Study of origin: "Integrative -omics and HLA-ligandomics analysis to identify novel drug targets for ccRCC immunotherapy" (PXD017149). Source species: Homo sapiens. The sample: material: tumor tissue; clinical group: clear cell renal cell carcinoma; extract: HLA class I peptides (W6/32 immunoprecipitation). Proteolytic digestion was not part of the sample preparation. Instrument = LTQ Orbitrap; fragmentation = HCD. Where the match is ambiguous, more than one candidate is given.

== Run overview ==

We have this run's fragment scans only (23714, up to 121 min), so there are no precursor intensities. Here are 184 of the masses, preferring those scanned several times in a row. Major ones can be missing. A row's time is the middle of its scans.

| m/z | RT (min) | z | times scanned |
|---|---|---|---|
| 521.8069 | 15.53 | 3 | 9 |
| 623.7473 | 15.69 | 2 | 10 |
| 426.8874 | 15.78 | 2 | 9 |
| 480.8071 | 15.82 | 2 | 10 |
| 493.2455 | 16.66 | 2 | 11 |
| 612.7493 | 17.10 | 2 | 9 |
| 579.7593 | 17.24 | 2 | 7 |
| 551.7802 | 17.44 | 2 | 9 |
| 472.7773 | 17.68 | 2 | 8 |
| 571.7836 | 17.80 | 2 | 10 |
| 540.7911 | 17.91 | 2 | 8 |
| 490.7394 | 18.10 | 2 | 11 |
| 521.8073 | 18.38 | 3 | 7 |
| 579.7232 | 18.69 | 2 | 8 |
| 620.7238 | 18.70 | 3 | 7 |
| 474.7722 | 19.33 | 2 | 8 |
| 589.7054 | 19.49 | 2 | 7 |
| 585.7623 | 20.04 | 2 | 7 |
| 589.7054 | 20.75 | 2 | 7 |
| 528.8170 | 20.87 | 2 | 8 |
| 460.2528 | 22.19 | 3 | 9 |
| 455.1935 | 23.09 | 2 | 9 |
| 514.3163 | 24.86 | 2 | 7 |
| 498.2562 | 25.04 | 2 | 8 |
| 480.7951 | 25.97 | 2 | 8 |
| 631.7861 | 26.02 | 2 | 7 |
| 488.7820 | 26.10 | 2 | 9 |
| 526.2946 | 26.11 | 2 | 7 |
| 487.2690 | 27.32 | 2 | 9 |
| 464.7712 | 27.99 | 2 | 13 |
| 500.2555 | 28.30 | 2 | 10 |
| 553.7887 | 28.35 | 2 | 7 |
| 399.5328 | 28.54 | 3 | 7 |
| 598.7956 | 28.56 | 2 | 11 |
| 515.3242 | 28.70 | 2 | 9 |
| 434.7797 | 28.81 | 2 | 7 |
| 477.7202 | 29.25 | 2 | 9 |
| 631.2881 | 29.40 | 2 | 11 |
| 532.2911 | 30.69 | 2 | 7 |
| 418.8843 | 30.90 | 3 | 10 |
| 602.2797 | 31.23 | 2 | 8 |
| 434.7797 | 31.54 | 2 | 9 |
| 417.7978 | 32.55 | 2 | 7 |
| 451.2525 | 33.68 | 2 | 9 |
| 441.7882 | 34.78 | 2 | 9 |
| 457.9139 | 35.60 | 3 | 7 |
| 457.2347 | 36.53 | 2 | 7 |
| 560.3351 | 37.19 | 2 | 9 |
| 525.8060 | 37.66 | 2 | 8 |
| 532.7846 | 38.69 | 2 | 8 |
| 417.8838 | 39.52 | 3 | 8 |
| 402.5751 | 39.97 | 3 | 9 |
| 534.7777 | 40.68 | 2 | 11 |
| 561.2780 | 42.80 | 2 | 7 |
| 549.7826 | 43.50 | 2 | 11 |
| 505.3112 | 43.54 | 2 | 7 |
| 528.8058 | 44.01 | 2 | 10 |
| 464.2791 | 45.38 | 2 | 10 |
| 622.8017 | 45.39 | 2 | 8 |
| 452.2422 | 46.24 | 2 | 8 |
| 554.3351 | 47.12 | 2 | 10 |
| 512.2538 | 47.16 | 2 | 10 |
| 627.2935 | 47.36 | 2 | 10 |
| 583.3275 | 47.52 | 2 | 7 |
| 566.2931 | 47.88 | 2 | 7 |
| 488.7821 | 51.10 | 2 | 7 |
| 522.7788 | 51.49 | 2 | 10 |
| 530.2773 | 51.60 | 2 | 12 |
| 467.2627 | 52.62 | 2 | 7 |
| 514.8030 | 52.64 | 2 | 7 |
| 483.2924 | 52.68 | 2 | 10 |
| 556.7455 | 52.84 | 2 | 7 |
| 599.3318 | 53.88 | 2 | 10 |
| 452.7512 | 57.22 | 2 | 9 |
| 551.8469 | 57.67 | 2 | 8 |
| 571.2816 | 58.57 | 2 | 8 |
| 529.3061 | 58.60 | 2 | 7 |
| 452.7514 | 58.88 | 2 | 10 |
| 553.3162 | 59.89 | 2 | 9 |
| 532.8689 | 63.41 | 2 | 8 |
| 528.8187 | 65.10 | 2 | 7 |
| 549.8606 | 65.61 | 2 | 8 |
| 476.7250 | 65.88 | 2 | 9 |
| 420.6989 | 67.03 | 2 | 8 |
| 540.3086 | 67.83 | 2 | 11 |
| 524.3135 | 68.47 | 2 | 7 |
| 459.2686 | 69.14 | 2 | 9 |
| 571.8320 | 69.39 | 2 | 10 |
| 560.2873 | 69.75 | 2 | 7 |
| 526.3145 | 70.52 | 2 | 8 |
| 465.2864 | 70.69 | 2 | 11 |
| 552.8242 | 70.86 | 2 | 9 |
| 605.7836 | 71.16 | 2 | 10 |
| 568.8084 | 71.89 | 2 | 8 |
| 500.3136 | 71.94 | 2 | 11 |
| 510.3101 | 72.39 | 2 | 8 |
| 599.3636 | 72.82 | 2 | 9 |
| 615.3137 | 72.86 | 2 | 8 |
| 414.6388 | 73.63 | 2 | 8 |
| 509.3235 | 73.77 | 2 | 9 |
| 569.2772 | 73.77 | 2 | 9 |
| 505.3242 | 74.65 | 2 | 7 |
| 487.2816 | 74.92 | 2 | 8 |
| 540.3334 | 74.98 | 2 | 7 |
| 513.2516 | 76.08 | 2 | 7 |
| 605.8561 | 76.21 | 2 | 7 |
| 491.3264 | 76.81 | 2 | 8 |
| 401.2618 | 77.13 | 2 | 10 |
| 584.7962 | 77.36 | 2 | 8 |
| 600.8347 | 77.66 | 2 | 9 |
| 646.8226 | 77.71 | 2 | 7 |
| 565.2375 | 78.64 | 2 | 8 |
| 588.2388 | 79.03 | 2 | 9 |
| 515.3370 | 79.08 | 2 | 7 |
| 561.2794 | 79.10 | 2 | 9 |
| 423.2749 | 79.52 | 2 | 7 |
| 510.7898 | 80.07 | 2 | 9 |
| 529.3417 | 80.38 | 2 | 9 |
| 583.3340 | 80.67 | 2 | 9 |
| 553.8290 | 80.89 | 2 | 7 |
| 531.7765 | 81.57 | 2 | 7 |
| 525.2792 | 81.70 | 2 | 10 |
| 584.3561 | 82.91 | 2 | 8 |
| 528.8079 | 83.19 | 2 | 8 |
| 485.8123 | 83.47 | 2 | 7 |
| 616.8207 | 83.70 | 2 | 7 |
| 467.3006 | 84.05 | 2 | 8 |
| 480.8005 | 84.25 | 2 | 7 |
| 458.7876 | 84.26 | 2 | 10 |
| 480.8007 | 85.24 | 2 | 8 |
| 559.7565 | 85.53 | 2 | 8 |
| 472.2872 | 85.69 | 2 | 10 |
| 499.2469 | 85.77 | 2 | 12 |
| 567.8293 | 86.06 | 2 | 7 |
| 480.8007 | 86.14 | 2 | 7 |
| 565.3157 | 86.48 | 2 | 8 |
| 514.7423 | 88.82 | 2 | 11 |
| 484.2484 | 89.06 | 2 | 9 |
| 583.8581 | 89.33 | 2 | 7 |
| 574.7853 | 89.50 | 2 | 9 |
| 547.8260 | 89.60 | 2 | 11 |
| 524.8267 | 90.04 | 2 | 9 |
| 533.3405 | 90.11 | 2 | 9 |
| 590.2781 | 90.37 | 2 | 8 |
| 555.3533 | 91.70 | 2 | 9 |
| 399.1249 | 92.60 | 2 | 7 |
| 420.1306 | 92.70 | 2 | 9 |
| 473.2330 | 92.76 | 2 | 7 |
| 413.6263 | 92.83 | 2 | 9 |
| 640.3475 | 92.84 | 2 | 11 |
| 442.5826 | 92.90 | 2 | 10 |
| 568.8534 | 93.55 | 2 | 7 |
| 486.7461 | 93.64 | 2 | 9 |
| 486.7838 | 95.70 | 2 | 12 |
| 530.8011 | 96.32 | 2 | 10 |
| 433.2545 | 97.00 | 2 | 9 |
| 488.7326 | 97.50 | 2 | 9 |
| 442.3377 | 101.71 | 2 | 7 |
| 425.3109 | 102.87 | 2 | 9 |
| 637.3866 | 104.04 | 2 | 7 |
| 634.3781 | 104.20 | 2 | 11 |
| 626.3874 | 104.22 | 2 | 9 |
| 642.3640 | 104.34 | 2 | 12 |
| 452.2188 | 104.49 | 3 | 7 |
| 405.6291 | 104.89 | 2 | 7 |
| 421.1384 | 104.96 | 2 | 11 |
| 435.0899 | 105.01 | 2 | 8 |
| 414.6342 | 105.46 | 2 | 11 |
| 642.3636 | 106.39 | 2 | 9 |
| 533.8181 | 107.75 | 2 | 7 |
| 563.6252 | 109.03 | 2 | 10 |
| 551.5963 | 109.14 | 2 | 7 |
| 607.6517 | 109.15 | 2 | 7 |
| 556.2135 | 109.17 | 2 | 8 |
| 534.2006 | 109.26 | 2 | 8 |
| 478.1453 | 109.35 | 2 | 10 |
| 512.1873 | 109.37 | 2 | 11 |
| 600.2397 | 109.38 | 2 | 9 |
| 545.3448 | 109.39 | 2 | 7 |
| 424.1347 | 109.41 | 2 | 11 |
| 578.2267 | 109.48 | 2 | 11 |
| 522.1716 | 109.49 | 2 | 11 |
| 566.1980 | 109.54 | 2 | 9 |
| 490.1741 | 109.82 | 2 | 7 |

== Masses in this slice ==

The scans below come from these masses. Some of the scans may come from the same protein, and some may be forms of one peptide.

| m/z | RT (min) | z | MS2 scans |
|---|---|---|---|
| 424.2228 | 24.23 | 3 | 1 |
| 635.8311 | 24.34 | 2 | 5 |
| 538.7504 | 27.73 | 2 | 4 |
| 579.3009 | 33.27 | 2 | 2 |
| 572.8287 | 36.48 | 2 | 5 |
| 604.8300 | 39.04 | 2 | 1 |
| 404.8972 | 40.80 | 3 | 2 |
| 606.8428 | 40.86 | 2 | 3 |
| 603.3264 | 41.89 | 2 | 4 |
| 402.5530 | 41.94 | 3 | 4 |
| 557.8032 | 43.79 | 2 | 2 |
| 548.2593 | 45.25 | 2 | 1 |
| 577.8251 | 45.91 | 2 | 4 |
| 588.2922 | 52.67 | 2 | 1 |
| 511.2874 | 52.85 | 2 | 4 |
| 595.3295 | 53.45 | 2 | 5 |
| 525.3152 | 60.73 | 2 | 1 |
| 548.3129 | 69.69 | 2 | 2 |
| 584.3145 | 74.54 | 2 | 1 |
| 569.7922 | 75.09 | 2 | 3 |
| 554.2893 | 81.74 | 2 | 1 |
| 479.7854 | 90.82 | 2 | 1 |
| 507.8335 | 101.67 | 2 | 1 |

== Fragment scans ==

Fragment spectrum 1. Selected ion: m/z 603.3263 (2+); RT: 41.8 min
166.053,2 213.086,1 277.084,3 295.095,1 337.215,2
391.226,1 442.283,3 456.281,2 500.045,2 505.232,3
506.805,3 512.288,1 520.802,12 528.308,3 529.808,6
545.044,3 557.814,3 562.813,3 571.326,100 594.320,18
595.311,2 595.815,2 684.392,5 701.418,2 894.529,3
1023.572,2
What each peak is:
ion	m/z
y(1)	166.053
y(2)	295.095
y(4)	505.232
b(5)	701.418
b(7)(2+)	456.281
b(8)(2+)	520.802
y(2)-18	277.084
b(5)-17	684.392
b(6)-17(2+)	391.226
b(7)-17	894.529
b(8)-17	1023.572
b(8)-17(2+)	512.288
prec-64(2+)	571.326
prec-18(2+)	594.320
Putative peptide: RRIQFPIEM[Oxidation] (0.90)

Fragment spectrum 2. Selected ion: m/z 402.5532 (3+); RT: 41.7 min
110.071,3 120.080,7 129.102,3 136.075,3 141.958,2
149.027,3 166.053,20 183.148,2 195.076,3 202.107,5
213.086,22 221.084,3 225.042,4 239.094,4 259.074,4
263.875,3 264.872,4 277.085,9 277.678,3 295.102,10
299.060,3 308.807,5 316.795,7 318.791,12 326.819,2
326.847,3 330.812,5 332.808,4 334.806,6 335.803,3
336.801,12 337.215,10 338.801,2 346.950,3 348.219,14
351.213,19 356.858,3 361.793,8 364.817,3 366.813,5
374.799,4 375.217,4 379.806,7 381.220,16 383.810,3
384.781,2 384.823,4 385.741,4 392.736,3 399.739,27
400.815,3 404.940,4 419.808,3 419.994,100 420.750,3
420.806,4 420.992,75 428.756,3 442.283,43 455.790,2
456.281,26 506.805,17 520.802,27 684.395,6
The same neutral mass as scan 1, at another charge and at about the same time. The peaks in common include scan 1's b(7)(2+), b(8)(2+) and y(1).
What each peak is:
ion	m/z
y(1)	166.053
b(4)(2+)	277.678
b(5)(2+)	351.213
b(6)(2+)	399.739
b(7)(2+)	456.281
b(8)(2+)	520.802
y(2)-18	277.085
b(5)-17	684.395
prec-64(3+)	381.220
F immonium	120.080
Putative peptide: RRIQFPIEM[Oxidation] (0.99)

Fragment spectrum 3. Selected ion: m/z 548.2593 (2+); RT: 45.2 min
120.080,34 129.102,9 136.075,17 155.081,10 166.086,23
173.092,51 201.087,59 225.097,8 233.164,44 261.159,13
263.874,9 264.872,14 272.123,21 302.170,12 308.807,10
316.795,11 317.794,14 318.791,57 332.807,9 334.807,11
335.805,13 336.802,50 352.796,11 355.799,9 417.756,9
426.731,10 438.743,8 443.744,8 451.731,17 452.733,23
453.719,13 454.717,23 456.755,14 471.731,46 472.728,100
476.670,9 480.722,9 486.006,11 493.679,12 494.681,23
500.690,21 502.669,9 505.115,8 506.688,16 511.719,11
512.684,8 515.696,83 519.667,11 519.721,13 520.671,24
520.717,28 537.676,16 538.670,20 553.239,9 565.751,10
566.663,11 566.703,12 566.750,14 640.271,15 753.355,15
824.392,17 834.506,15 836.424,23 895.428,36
What each peak is:
ion	m/z
y(1)	166.086
y(4)	553.239
y(5)	640.271
y(6)	753.355
y(7)	824.392
y(8)	895.428
b(2)	201.087
b(3)	272.123
a(2)	173.092
F immonium	120.080
Y immonium	136.075
Putative peptide: AEAALSHSYF (0.99)

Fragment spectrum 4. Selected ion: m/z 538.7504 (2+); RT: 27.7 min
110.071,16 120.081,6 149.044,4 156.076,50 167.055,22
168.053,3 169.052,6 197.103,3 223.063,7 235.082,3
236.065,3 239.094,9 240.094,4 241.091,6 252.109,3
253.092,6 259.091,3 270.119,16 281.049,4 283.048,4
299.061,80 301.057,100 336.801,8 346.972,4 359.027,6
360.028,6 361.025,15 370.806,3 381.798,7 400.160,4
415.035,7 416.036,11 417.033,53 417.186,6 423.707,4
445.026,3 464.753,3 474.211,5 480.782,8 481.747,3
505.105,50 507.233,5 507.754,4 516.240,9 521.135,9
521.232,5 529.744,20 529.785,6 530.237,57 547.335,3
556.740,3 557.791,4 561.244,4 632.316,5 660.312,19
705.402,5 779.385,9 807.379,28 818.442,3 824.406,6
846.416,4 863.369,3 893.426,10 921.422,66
What each peak is:
ion	m/z
y(1)	156.076
y(2)	270.119
y(3)	417.186
y(7)	863.369
b(4)	474.211
b(5)	561.244
b(6)	660.312
b(7)	807.379
b(8)	921.422
y(2)-18	252.109
y(2)-17	253.092
y(3)-17	400.160
b(2)-17	197.103
a(6)	632.316
a(7)	779.385
a(8)	893.426
prec-18(2+)	529.744
prec-17(2+)	530.237
H immonium	110.071
F immonium	120.081
Putative peptide: GRMESVFNH (0.99)

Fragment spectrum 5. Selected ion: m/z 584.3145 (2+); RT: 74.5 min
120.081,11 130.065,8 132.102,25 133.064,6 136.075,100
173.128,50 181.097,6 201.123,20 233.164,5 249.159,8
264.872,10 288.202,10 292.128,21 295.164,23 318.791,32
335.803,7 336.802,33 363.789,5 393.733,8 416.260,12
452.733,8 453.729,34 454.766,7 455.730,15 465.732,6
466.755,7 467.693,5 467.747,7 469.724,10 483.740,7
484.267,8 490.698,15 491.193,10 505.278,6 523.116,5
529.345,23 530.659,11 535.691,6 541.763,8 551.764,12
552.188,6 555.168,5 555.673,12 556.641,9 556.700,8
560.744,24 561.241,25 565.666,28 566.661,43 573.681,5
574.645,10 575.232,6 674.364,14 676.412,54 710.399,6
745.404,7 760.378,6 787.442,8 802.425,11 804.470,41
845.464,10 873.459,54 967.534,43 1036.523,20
What each peak is:
ion	m/z
y(1)	132.102
y(2)	295.164
b(5)	674.364
b(6)	745.404
b(7)	802.425
b(8)	873.459
b(9)	1036.523
a(2)	249.159
a(8)	845.464
int(GAY)	292.128
F immonium	120.081
Y immonium	136.075
Putative peptide: YLFHIAGAYL (0.85); or anything else (0.15)

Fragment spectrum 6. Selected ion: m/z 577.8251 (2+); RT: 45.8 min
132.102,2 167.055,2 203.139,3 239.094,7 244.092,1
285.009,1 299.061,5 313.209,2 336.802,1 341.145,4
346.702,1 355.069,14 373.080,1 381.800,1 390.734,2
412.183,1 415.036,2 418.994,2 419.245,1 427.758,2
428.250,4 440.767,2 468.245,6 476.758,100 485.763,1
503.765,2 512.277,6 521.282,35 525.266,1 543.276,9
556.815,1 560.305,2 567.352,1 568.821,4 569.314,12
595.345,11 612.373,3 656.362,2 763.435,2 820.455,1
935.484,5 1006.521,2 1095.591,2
What each peak is:
ion	m/z
y(1)	132.102
y(2)	203.139
y(6)	543.276
y(7)	656.362
b(2)	313.209
b(4)	612.373
b(6)(2+)	390.734
b(7)(2+)	419.245
b(8)(2+)	476.758
b(9)(2+)	512.277
y(6)-18	525.266
b(4)-17	595.345
b(5)-17(2+)	346.702
b(6)-17	763.435
b(7)-17	820.455
b(8)-17	935.484
b(8)-17(2+)	468.245
b(9)-17	1006.521
b(9)-17(2+)	503.765
prec-18(2+)	568.821
prec-17(2+)	569.314
int(AGD)	244.092
int(PAGD)	341.145
int(PAGDA)	412.183
Putative peptide: RRWLPAGDAL (0.99)

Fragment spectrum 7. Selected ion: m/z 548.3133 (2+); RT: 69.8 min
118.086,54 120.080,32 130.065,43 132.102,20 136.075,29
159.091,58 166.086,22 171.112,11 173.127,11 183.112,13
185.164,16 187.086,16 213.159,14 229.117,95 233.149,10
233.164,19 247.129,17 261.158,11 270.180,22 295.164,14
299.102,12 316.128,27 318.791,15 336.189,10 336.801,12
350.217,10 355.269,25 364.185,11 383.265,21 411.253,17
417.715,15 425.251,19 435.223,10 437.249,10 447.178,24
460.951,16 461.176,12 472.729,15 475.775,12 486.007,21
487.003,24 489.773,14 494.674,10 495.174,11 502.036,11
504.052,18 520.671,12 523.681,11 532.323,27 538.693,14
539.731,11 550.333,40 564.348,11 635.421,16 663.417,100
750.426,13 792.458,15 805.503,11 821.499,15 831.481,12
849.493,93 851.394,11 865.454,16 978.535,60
What each peak is:
ion	m/z
y(1)	118.086
y(2)	247.129
b(2)	213.159
b(3)	350.217
b(4)	437.249
b(5)	550.333
b(6)	663.417
b(7)	849.493
b(7)(2+)	425.251
b(8)	978.535
b(8)(2+)	489.773
y(2)-18	229.117
y(7)-18	865.454
b(5)-18	532.323
b(7)-18	831.481
a(2)	185.164
a(6)	635.421
a(7)	821.499
int(WE)	316.128
W immonium	159.091
Putative peptide: VLHSLLWEV (0.99)

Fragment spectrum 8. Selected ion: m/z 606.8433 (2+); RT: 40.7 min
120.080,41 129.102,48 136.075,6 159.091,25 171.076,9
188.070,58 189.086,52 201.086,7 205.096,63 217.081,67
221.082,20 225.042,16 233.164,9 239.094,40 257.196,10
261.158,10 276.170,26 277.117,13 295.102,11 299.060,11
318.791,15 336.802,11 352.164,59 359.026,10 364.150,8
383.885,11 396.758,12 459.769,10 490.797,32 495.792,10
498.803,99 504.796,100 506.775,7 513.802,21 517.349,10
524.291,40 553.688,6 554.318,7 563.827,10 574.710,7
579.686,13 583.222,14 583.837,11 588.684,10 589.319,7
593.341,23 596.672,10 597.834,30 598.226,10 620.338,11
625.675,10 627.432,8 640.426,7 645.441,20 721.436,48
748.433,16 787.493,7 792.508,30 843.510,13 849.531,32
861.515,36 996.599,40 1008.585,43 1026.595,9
What each peak is:
ion	m/z
y(1)	205.096
y(2)	352.164
y(4)	593.341
y(5)	721.436
y(6)	849.531
y(7)	996.599
y(7)(2+)	498.803
b(2)	217.081
b(3)	364.150
b(5)	620.338
b(6)	748.433
b(7)	861.515
b(8)	1008.585
b(8)(2+)	504.796
y(8)-18(2+)	554.318
b(7)-18	843.510
b(8)-18(2+)	495.792
a(2)	189.086
prec-18(2+)	597.834
int(LF-28)	233.164
int(KK)	257.196
int(LF)	261.158
int(FK)	276.170
int(EF)	277.117
int(KKLF)	517.349
F immonium	120.080
W immonium	159.091
Putative peptide: SEFKKKLFW (0.99)

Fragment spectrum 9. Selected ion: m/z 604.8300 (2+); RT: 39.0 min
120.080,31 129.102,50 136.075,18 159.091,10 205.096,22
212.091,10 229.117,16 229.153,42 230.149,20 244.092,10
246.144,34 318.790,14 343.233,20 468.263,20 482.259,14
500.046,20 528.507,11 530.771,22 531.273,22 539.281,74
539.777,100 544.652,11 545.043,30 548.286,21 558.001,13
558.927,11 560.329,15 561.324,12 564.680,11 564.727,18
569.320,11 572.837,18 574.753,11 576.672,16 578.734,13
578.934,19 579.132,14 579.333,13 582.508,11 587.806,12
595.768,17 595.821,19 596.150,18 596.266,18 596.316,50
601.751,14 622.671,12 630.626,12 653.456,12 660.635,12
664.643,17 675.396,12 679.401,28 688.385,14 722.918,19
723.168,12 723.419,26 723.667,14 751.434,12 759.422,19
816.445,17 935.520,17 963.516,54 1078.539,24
What each peak is:
ion	m/z
y(2)	246.144
b(4)	560.329
b(5)	688.385
b(6)	759.422
b(7)	816.445
b(8)	963.516
b(8)(2+)	482.259
b(9)(2+)	539.281
y(2)-17	229.117
b(9)-17(2+)	530.771
a(8)	935.520
prec-18(2+)	595.821
prec-17(2+)	596.316
F immonium	120.080
b(9)-17(2+) isotope	531.273
Putative peptide: KRFQQAGFNL (0.99)

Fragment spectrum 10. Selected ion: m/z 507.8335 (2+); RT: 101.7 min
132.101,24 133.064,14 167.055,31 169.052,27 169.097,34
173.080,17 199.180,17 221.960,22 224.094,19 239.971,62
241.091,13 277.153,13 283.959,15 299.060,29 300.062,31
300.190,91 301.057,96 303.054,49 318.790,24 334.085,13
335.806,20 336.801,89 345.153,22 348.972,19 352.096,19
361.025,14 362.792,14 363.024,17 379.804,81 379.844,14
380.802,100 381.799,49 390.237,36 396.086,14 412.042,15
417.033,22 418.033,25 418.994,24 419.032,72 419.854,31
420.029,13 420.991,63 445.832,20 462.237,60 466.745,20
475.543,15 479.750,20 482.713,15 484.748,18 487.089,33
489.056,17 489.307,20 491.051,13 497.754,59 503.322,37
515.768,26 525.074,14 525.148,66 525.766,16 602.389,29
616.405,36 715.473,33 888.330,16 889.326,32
What each peak is:
ion	m/z
y(1)	132.101
y(3)	300.190
b(3)	390.237
b(4)	503.322
b(5)	616.405
b(6)	715.473
a(2)	199.180
Putative peptide: LLYLLVPAL (0.90)

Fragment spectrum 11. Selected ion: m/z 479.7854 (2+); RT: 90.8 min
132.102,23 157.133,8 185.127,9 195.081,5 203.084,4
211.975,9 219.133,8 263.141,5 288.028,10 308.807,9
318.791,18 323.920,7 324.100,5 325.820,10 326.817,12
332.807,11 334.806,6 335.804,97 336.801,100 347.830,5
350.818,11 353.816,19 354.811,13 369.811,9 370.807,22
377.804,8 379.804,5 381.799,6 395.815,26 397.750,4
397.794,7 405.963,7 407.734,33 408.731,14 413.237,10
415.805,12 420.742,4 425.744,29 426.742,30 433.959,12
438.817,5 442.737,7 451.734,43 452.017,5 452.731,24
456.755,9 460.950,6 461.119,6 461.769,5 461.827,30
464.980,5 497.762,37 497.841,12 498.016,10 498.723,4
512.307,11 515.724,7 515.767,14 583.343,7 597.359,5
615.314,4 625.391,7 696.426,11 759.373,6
What each peak is:
ion	m/z
y(1)	132.102
y(2)	263.141
b(2)	185.127
b(4)	413.237
b(5)	512.307
b(6)	625.391
b(7)	696.426
a(2)	157.133
Putative peptide: ALVEVIAMI (0.90)

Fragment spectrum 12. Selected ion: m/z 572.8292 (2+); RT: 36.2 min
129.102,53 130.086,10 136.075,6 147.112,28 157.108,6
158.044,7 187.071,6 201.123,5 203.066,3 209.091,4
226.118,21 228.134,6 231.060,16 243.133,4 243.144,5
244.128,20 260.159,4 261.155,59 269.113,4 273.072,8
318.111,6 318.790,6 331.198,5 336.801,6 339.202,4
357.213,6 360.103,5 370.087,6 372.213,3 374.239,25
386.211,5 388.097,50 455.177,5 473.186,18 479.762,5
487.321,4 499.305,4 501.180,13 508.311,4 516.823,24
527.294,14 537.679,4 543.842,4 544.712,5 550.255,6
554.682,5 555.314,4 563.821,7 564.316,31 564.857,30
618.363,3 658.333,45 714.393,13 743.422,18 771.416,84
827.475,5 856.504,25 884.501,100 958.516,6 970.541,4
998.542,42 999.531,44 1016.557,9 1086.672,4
What each peak is:
ion	m/z
y(1)	147.112
y(2)	261.155
y(3)	374.239
y(4)	487.321
y(5)	618.363
b(4)	527.294
b(5)	658.333
b(6)	771.416
b(6)(2+)	386.211
b(7)	884.501
b(8)	998.542
y(1)-18	129.102
y(1)-17	130.086
y(2)-18	243.144
y(2)-17	244.128
y(3)-17	357.213
y(8)-18	970.541
a(6)	743.422
a(7)	856.504
prec-18(2+)	563.821
prec-17(2+)	564.316
int(LN)	228.134
int(LE)	243.133
Putative peptide: RQLEMILNK (0.99)

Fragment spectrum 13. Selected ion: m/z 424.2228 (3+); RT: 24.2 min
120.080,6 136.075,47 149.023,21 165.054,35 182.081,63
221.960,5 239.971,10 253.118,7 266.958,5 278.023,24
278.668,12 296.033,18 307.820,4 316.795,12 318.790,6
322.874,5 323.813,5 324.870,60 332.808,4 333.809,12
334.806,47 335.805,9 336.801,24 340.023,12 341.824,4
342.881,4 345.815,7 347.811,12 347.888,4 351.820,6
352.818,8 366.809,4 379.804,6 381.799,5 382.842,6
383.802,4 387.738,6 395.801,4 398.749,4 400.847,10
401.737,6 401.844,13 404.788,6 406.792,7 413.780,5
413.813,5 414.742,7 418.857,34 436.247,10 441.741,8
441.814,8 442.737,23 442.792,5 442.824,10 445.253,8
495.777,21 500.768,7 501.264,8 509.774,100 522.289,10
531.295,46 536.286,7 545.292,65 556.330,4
What each peak is:
ion	m/z
y(1)	182.081
y(2)	253.118
b(4)	556.330
b(4)(2+)	278.668
b(6)(2+)	401.737
b(7)(2+)	445.253
b(8)(2+)	509.774
b(9)(2+)	545.292
b(7)-18(2+)	436.247
b(8)-18(2+)	500.768
b(8)-17(2+)	501.264
b(9)-18(2+)	536.286
F immonium	120.080
Y immonium	136.075
Putative peptide: RRKDFVSEAY (0.99)

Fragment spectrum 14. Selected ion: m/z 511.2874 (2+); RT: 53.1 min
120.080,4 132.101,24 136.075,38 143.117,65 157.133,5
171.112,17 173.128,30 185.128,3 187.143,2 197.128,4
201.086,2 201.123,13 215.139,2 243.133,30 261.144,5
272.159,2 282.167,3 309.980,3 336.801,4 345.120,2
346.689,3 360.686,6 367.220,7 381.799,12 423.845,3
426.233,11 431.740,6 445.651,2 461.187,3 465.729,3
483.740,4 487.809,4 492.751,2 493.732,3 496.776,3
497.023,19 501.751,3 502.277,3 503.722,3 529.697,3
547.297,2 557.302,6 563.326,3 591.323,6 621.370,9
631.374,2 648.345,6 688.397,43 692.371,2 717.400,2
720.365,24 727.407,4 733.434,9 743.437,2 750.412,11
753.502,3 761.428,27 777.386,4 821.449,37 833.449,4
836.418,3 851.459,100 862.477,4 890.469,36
What each peak is:
ion	m/z
y(1)	132.101
y(2)	261.144
y(5)	631.374
y(6)	688.397
y(7)	851.459
y(7)(2+)	426.233
b(2)	171.112
b(5)	547.297
b(6)	648.345
b(7)	761.428
b(8)	890.469
y(2)-18	243.133
y(7)-18	833.449
a(2)	143.117
a(7)	733.434
a(8)	862.477
prec-18(2+)	502.277
int(TI-28)	187.143
int(TI-18)	197.128
int(TI)	215.139
Y immonium	136.075
Putative peptide: GLYGRTIEL (0.99)
Probable second peptide in the scan: SLAEGRLYL [z=2] - b(2) 201.123, b(3) 272.159, y(5) 621.370, b(7) 727.407, y(6) 750.412, y(7) 821.449

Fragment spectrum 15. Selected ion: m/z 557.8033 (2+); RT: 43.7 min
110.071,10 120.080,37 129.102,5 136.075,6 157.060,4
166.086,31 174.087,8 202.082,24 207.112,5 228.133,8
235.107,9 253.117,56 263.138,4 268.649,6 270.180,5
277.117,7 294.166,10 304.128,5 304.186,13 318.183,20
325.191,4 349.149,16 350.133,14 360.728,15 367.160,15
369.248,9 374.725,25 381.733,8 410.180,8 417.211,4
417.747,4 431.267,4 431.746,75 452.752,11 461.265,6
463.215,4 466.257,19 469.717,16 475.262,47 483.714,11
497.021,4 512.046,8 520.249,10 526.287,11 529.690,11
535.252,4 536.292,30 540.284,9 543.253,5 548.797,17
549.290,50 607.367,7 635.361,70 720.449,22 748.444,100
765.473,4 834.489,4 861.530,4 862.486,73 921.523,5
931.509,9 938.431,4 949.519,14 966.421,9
What each peak is:
ion	m/z
y(1)	166.086
y(2)	253.117
y(3)	367.160
b(2)	294.166
b(4)	536.292
b(4)(2+)	268.649
b(5)	635.361
b(5)(2+)	318.183
b(6)	748.444
b(6)(2+)	374.725
b(7)	862.486
b(7)(2+)	431.746
b(8)	949.519
b(8)(2+)	475.262
y(2)-18	235.107
y(3)-18	349.149
y(3)-17	350.133
y(4)-17	463.215
b(8)-18	931.509
b(8)-18(2+)	466.257
a(5)	607.367
a(6)	720.449
a(7)	834.489
a(8)	921.523
prec-18(2+)	548.797
prec-17(2+)	549.290
int(NS-28)	174.087
int(NS)	202.082
int(IN)	228.133
H immonium	110.071
F immonium	120.080
Putative peptide: HRLEVINSF (0.99)

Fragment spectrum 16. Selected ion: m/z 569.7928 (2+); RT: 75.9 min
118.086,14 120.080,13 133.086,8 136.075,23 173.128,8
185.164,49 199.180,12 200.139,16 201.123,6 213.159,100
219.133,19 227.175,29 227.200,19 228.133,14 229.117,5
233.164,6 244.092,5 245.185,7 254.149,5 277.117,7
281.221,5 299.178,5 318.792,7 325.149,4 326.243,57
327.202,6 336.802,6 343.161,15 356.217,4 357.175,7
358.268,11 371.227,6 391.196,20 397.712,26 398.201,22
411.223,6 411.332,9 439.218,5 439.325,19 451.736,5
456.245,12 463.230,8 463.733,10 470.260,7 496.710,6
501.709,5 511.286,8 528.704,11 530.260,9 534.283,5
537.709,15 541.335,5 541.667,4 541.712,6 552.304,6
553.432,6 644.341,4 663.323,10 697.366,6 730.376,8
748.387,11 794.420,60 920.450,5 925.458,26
What each peak is:
ion	m/z
y(1)	118.086
y(2)	219.133
y(7)	748.387
b(2)	228.133
b(3)	391.196
b(6)	644.341
b(8)	920.450
y(2)-18	201.123
y(7)-18	730.376
a(2)	200.139
F immonium	120.080
Y immonium	136.075
Putative peptide: NLYPGVFETV (0.99)

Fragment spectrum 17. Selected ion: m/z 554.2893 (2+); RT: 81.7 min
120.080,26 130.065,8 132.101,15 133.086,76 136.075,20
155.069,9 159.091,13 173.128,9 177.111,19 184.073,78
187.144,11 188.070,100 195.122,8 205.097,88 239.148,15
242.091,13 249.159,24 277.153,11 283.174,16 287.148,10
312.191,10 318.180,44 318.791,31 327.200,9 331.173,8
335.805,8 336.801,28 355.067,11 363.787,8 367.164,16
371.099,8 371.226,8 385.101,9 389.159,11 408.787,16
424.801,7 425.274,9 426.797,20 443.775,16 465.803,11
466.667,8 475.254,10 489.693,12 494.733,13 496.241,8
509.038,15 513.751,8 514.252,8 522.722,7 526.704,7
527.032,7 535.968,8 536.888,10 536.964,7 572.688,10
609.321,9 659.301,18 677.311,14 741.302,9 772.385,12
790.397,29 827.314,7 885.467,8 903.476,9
What each peak is:
ion	m/z
y(1)	205.097
y(2)	318.180
b(2)	277.153
b(6)	677.311
b(7)	790.397
b(8)	903.476
b(6)-18	659.301
b(7)-18	772.385
b(8)-18	885.467
a(2)	249.159
Y immonium	136.075
W immonium	159.091
Putative peptide: YIAAEEIIW (0.45); or YISDPTILW (0.35); or anything else (0.20)
The evidence is split between these peptides.

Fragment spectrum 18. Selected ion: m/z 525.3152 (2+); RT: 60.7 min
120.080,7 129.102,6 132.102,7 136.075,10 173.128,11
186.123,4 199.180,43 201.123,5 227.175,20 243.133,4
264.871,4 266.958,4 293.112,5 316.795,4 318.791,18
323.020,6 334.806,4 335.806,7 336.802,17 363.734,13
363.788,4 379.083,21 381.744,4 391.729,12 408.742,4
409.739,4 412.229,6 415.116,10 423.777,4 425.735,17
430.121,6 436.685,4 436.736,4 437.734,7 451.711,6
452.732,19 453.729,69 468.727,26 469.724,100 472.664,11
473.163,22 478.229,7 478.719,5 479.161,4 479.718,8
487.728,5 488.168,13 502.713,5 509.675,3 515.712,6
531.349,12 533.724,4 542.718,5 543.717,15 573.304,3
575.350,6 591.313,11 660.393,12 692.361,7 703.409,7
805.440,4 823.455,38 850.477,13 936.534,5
What each peak is:
ion	m/z
y(1)	132.102
y(5)	531.349
y(6)	660.393
y(7)	823.455
y(7)(2+)	412.229
y(8)	936.534
b(2)	227.175
y(7)-18	805.440
a(2)	199.180
int(YEGK)	478.229
Y immonium	136.075
Putative peptide: LLYEGKLTL (0.99)

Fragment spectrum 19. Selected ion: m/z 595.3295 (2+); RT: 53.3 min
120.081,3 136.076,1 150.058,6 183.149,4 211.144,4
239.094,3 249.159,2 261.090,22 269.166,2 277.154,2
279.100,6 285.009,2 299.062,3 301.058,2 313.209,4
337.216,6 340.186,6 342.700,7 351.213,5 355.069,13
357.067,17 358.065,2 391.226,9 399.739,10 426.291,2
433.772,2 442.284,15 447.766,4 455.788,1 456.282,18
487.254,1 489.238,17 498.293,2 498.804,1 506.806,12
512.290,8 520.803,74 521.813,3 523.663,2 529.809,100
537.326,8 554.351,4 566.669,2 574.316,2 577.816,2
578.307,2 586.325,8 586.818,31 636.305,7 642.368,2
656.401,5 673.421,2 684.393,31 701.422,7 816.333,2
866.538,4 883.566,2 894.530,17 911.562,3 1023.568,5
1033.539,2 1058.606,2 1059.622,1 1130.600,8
Relative to scan 2, this peptide measures about 15.99 Da lighter. Recurring here: that scan's b(5)(2+), b(6)(2+), b(7)(2+) and b(8)(2+). Moved by the same mass: scan 2's y(1) to 150.058.
What each peak is:
ion	m/z
y(1)	150.058
y(2)	279.100
y(4)	489.238
y(5)	636.305
y(8)	1033.539
b(2)	313.209
b(3)	426.291
b(4)	554.351
b(5)	701.422
b(5)(2+)	351.213
b(6)(2+)	399.739
b(7)	911.562
b(7)(2+)	456.282
b(8)(2+)	520.803
y(2)-18	261.090
b(4)-17	537.326
b(4)-17(2+)	269.166
b(5)-17	684.393
b(5)-17(2+)	342.700
b(6)-17(2+)	391.226
b(7)-17	894.530
b(7)-17(2+)	447.766
b(8)-17	1023.568
b(8)-17(2+)	512.290
a(5)	673.421
a(7)	883.566
prec-18(2+)	586.325
prec-17(2+)	586.818
int(PI-28)	183.149
int(PI)	211.144
int(PIE)	340.186
int(FPIE)	487.254
F immonium	120.081
Putative peptide: RRIQFPIEM (0.99)

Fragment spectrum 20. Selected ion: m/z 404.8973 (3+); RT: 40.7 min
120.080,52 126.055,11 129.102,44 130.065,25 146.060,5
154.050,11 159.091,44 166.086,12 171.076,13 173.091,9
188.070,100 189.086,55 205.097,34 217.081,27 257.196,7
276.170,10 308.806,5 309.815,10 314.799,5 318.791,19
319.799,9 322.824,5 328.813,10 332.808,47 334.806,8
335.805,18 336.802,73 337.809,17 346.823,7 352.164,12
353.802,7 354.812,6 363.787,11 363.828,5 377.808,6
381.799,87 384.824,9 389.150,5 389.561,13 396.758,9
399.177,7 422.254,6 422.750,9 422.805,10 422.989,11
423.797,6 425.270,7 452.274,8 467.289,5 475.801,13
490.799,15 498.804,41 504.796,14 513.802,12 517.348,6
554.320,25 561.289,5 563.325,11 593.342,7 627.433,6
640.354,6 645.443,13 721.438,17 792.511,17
Same neutral mass as scan 8, at another charge and at about the same time. The peaks in common include that scan's b(2), b(8)(2+), y(1), y(2), y(4), y(5) and y(7)(2+).
What each peak is:
ion	m/z
y(1)	205.097
y(2)	352.164
y(4)	593.342
y(5)	721.438
y(6)(2+)	425.270
y(7)(2+)	498.804
y(8)(2+)	563.325
b(2)	217.081
b(8)(2+)	504.796
y(8)-18(2+)	554.320
b(7)-18(2+)	422.254
b(7)-17(2+)	422.750
a(2)	189.086
int(KKLF)	517.348
F immonium	120.080
W immonium	159.091
Putative peptide: SEFKKKLFW (0.99)

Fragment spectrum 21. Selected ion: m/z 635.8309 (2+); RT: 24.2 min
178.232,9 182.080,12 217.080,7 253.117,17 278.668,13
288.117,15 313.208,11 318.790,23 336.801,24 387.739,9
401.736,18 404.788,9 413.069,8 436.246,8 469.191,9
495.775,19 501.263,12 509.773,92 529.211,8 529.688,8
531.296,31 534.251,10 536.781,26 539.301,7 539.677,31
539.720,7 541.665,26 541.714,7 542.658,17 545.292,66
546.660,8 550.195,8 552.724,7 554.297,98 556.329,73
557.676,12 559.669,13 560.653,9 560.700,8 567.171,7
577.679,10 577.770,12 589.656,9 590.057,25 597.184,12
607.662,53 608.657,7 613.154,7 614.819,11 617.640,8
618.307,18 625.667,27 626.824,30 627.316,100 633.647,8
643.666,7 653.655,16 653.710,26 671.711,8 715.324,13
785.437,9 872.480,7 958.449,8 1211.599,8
The same neutral mass as scan 13, at another charge and at about the same time. Shared peaks include that scan's b(4), b(6)(2+), b(8)(2+), b(9)(2+), y(1) and y(2).
What each peak is:
ion	m/z
y(1)	182.080
y(2)	253.117
y(4)	469.191
y(6)	715.324
y(8)	958.449
b(2)	313.208
b(4)	556.329
b(6)(2+)	401.736
b(8)(2+)	509.773
b(9)(2+)	545.292
b(4)-17	539.301
b(6)-17	785.437
b(7)-18(2+)	436.246
b(8)-17(2+)	501.263
b(9)-17(2+)	536.781
prec-18(2+)	626.824
prec-17(2+)	627.316
int(SE)	217.080
int(SEA)	288.117
Putative peptide: RRKDFVSEAY (0.99)

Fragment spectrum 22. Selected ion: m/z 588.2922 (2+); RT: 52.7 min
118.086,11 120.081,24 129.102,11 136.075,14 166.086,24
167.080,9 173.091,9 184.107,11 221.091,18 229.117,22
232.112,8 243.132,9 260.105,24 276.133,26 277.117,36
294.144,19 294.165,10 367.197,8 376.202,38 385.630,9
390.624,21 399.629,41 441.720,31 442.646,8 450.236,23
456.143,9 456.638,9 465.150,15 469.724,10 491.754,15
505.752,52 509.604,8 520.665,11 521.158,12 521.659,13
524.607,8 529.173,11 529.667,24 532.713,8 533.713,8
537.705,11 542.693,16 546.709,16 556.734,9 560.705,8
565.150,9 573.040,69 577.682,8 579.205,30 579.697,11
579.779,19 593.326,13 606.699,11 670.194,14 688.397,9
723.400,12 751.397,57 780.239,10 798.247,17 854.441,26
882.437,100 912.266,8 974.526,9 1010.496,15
What each peak is:
ion	m/z
y(1)	166.086
y(2)	294.144
b(2)	294.165
b(4)	593.326
b(6)	751.397
b(6)(2+)	376.202
b(7)	882.437
b(7)(2+)	441.720
b(8)	1010.496
b(8)(2+)	505.752
y(2)-18	276.133
y(2)-17	277.117
b(6)-18(2+)	367.197
a(6)	723.400
a(7)	854.441
prec-17(2+)	579.779
F immonium	120.081
Putative peptide: HRLWSAMQF (0.99)

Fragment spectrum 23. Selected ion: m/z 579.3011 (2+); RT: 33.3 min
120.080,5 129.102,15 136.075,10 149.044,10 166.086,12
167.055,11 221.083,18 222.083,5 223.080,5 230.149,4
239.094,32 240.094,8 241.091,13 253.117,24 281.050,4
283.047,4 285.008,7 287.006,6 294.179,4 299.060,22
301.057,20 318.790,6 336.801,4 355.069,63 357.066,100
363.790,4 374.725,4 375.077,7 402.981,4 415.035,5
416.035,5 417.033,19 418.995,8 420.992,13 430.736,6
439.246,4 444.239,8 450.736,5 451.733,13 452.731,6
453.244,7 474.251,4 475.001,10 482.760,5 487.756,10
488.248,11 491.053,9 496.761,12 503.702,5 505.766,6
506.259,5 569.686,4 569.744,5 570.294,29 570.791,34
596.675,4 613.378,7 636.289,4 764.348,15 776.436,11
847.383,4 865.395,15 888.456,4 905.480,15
What each peak is:
ion	m/z
y(1)	166.086
y(2)	253.117
b(5)	613.378
b(6)	776.436
b(7)	905.480
b(7)(2+)	453.244
b(8)(2+)	496.761
b(7)-17	888.456
b(7)-18(2+)	444.239
b(8)-18(2+)	487.756
b(8)-17(2+)	488.248
prec-18(2+)	570.294
prec-17(2+)	570.791
F immonium	120.080
Y immonium	136.075
Putative peptide: QRKSLYESF (0.90); or KREQYSISF (0.10)
The evidence is split between these peptides.

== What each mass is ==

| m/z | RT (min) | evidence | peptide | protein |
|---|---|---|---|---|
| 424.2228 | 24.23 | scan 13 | RRKDFVSEAY | CYFIP1 (or a close relative) |
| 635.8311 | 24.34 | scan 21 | RRKDFVSEAY | CYFIP1 (or a close relative) |
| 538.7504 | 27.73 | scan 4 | GRMESVFNH | CYFIP1 |
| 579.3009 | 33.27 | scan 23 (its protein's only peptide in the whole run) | QRKSLYESF | NELFE (rests on one peptide) |
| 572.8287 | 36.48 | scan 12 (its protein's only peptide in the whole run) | RQLEMILNK | AKR1C1 (or a close relative) (rests on one peptide) |
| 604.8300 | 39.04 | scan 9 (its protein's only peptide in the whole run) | KRFQQAGFNL | USP16 (rests on one peptide) |
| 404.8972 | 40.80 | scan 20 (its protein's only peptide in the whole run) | SEFKKKLFW | AQP1 (rests on one peptide) |
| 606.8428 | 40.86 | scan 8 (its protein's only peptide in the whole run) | SEFKKKLFW | AQP1 (rests on one peptide) |
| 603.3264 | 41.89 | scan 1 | RRIQFPIEM[Oxidation] | CYFIP1 (or a close relative) |
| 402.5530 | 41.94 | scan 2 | RRIQFPIEM[Oxidation] | CYFIP1 (or a close relative) |
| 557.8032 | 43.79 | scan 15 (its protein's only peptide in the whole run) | HRLEVINSF | LRATD2 (rests on one peptide) |
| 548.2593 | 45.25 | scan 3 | AEAALSHSYF | CDK18 |
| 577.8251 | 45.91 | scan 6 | RRWLPAGDAL | EEF2 |
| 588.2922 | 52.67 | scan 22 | HRLWSAMQF | CYFIP1 (or a close relative) |
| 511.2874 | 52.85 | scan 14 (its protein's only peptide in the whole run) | GLYGRTIEL | ANGPTL8 (rests on one peptide) |
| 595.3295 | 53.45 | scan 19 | RRIQFPIEM | CYFIP1 (or a close relative) |
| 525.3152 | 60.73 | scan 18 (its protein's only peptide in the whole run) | LLYEGKLTL | PLEKHG7 (rests on one peptide) |
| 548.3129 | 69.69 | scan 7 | VLHSLLWEV | RASAL2 |
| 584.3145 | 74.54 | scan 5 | YLFHIAGAYL | TRAM1 |
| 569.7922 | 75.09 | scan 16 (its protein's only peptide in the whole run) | NLYPGVFETV | F8 (rests on one peptide) |
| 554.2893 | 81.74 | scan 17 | YIAAEEIIW (only a guess) | - |
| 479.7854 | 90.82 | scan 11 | ALVEVIAMI | CYFIP1 |
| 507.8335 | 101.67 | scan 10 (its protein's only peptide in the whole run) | LLYLLVPAL | C1R (rests on one peptide) |

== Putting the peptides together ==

- Scans 1, 2, 4, 11, 13, 19, 21 and 22: 5 peptides of Cytoplasmic FMR1-interacting protein 1 (CYFIP1, Q7L576). These scans cover residues 148-157, 450-458, 466-474, 634-642 and 1128-1136 of its 1253 residues. 3 of the peptides could also come from a close relative.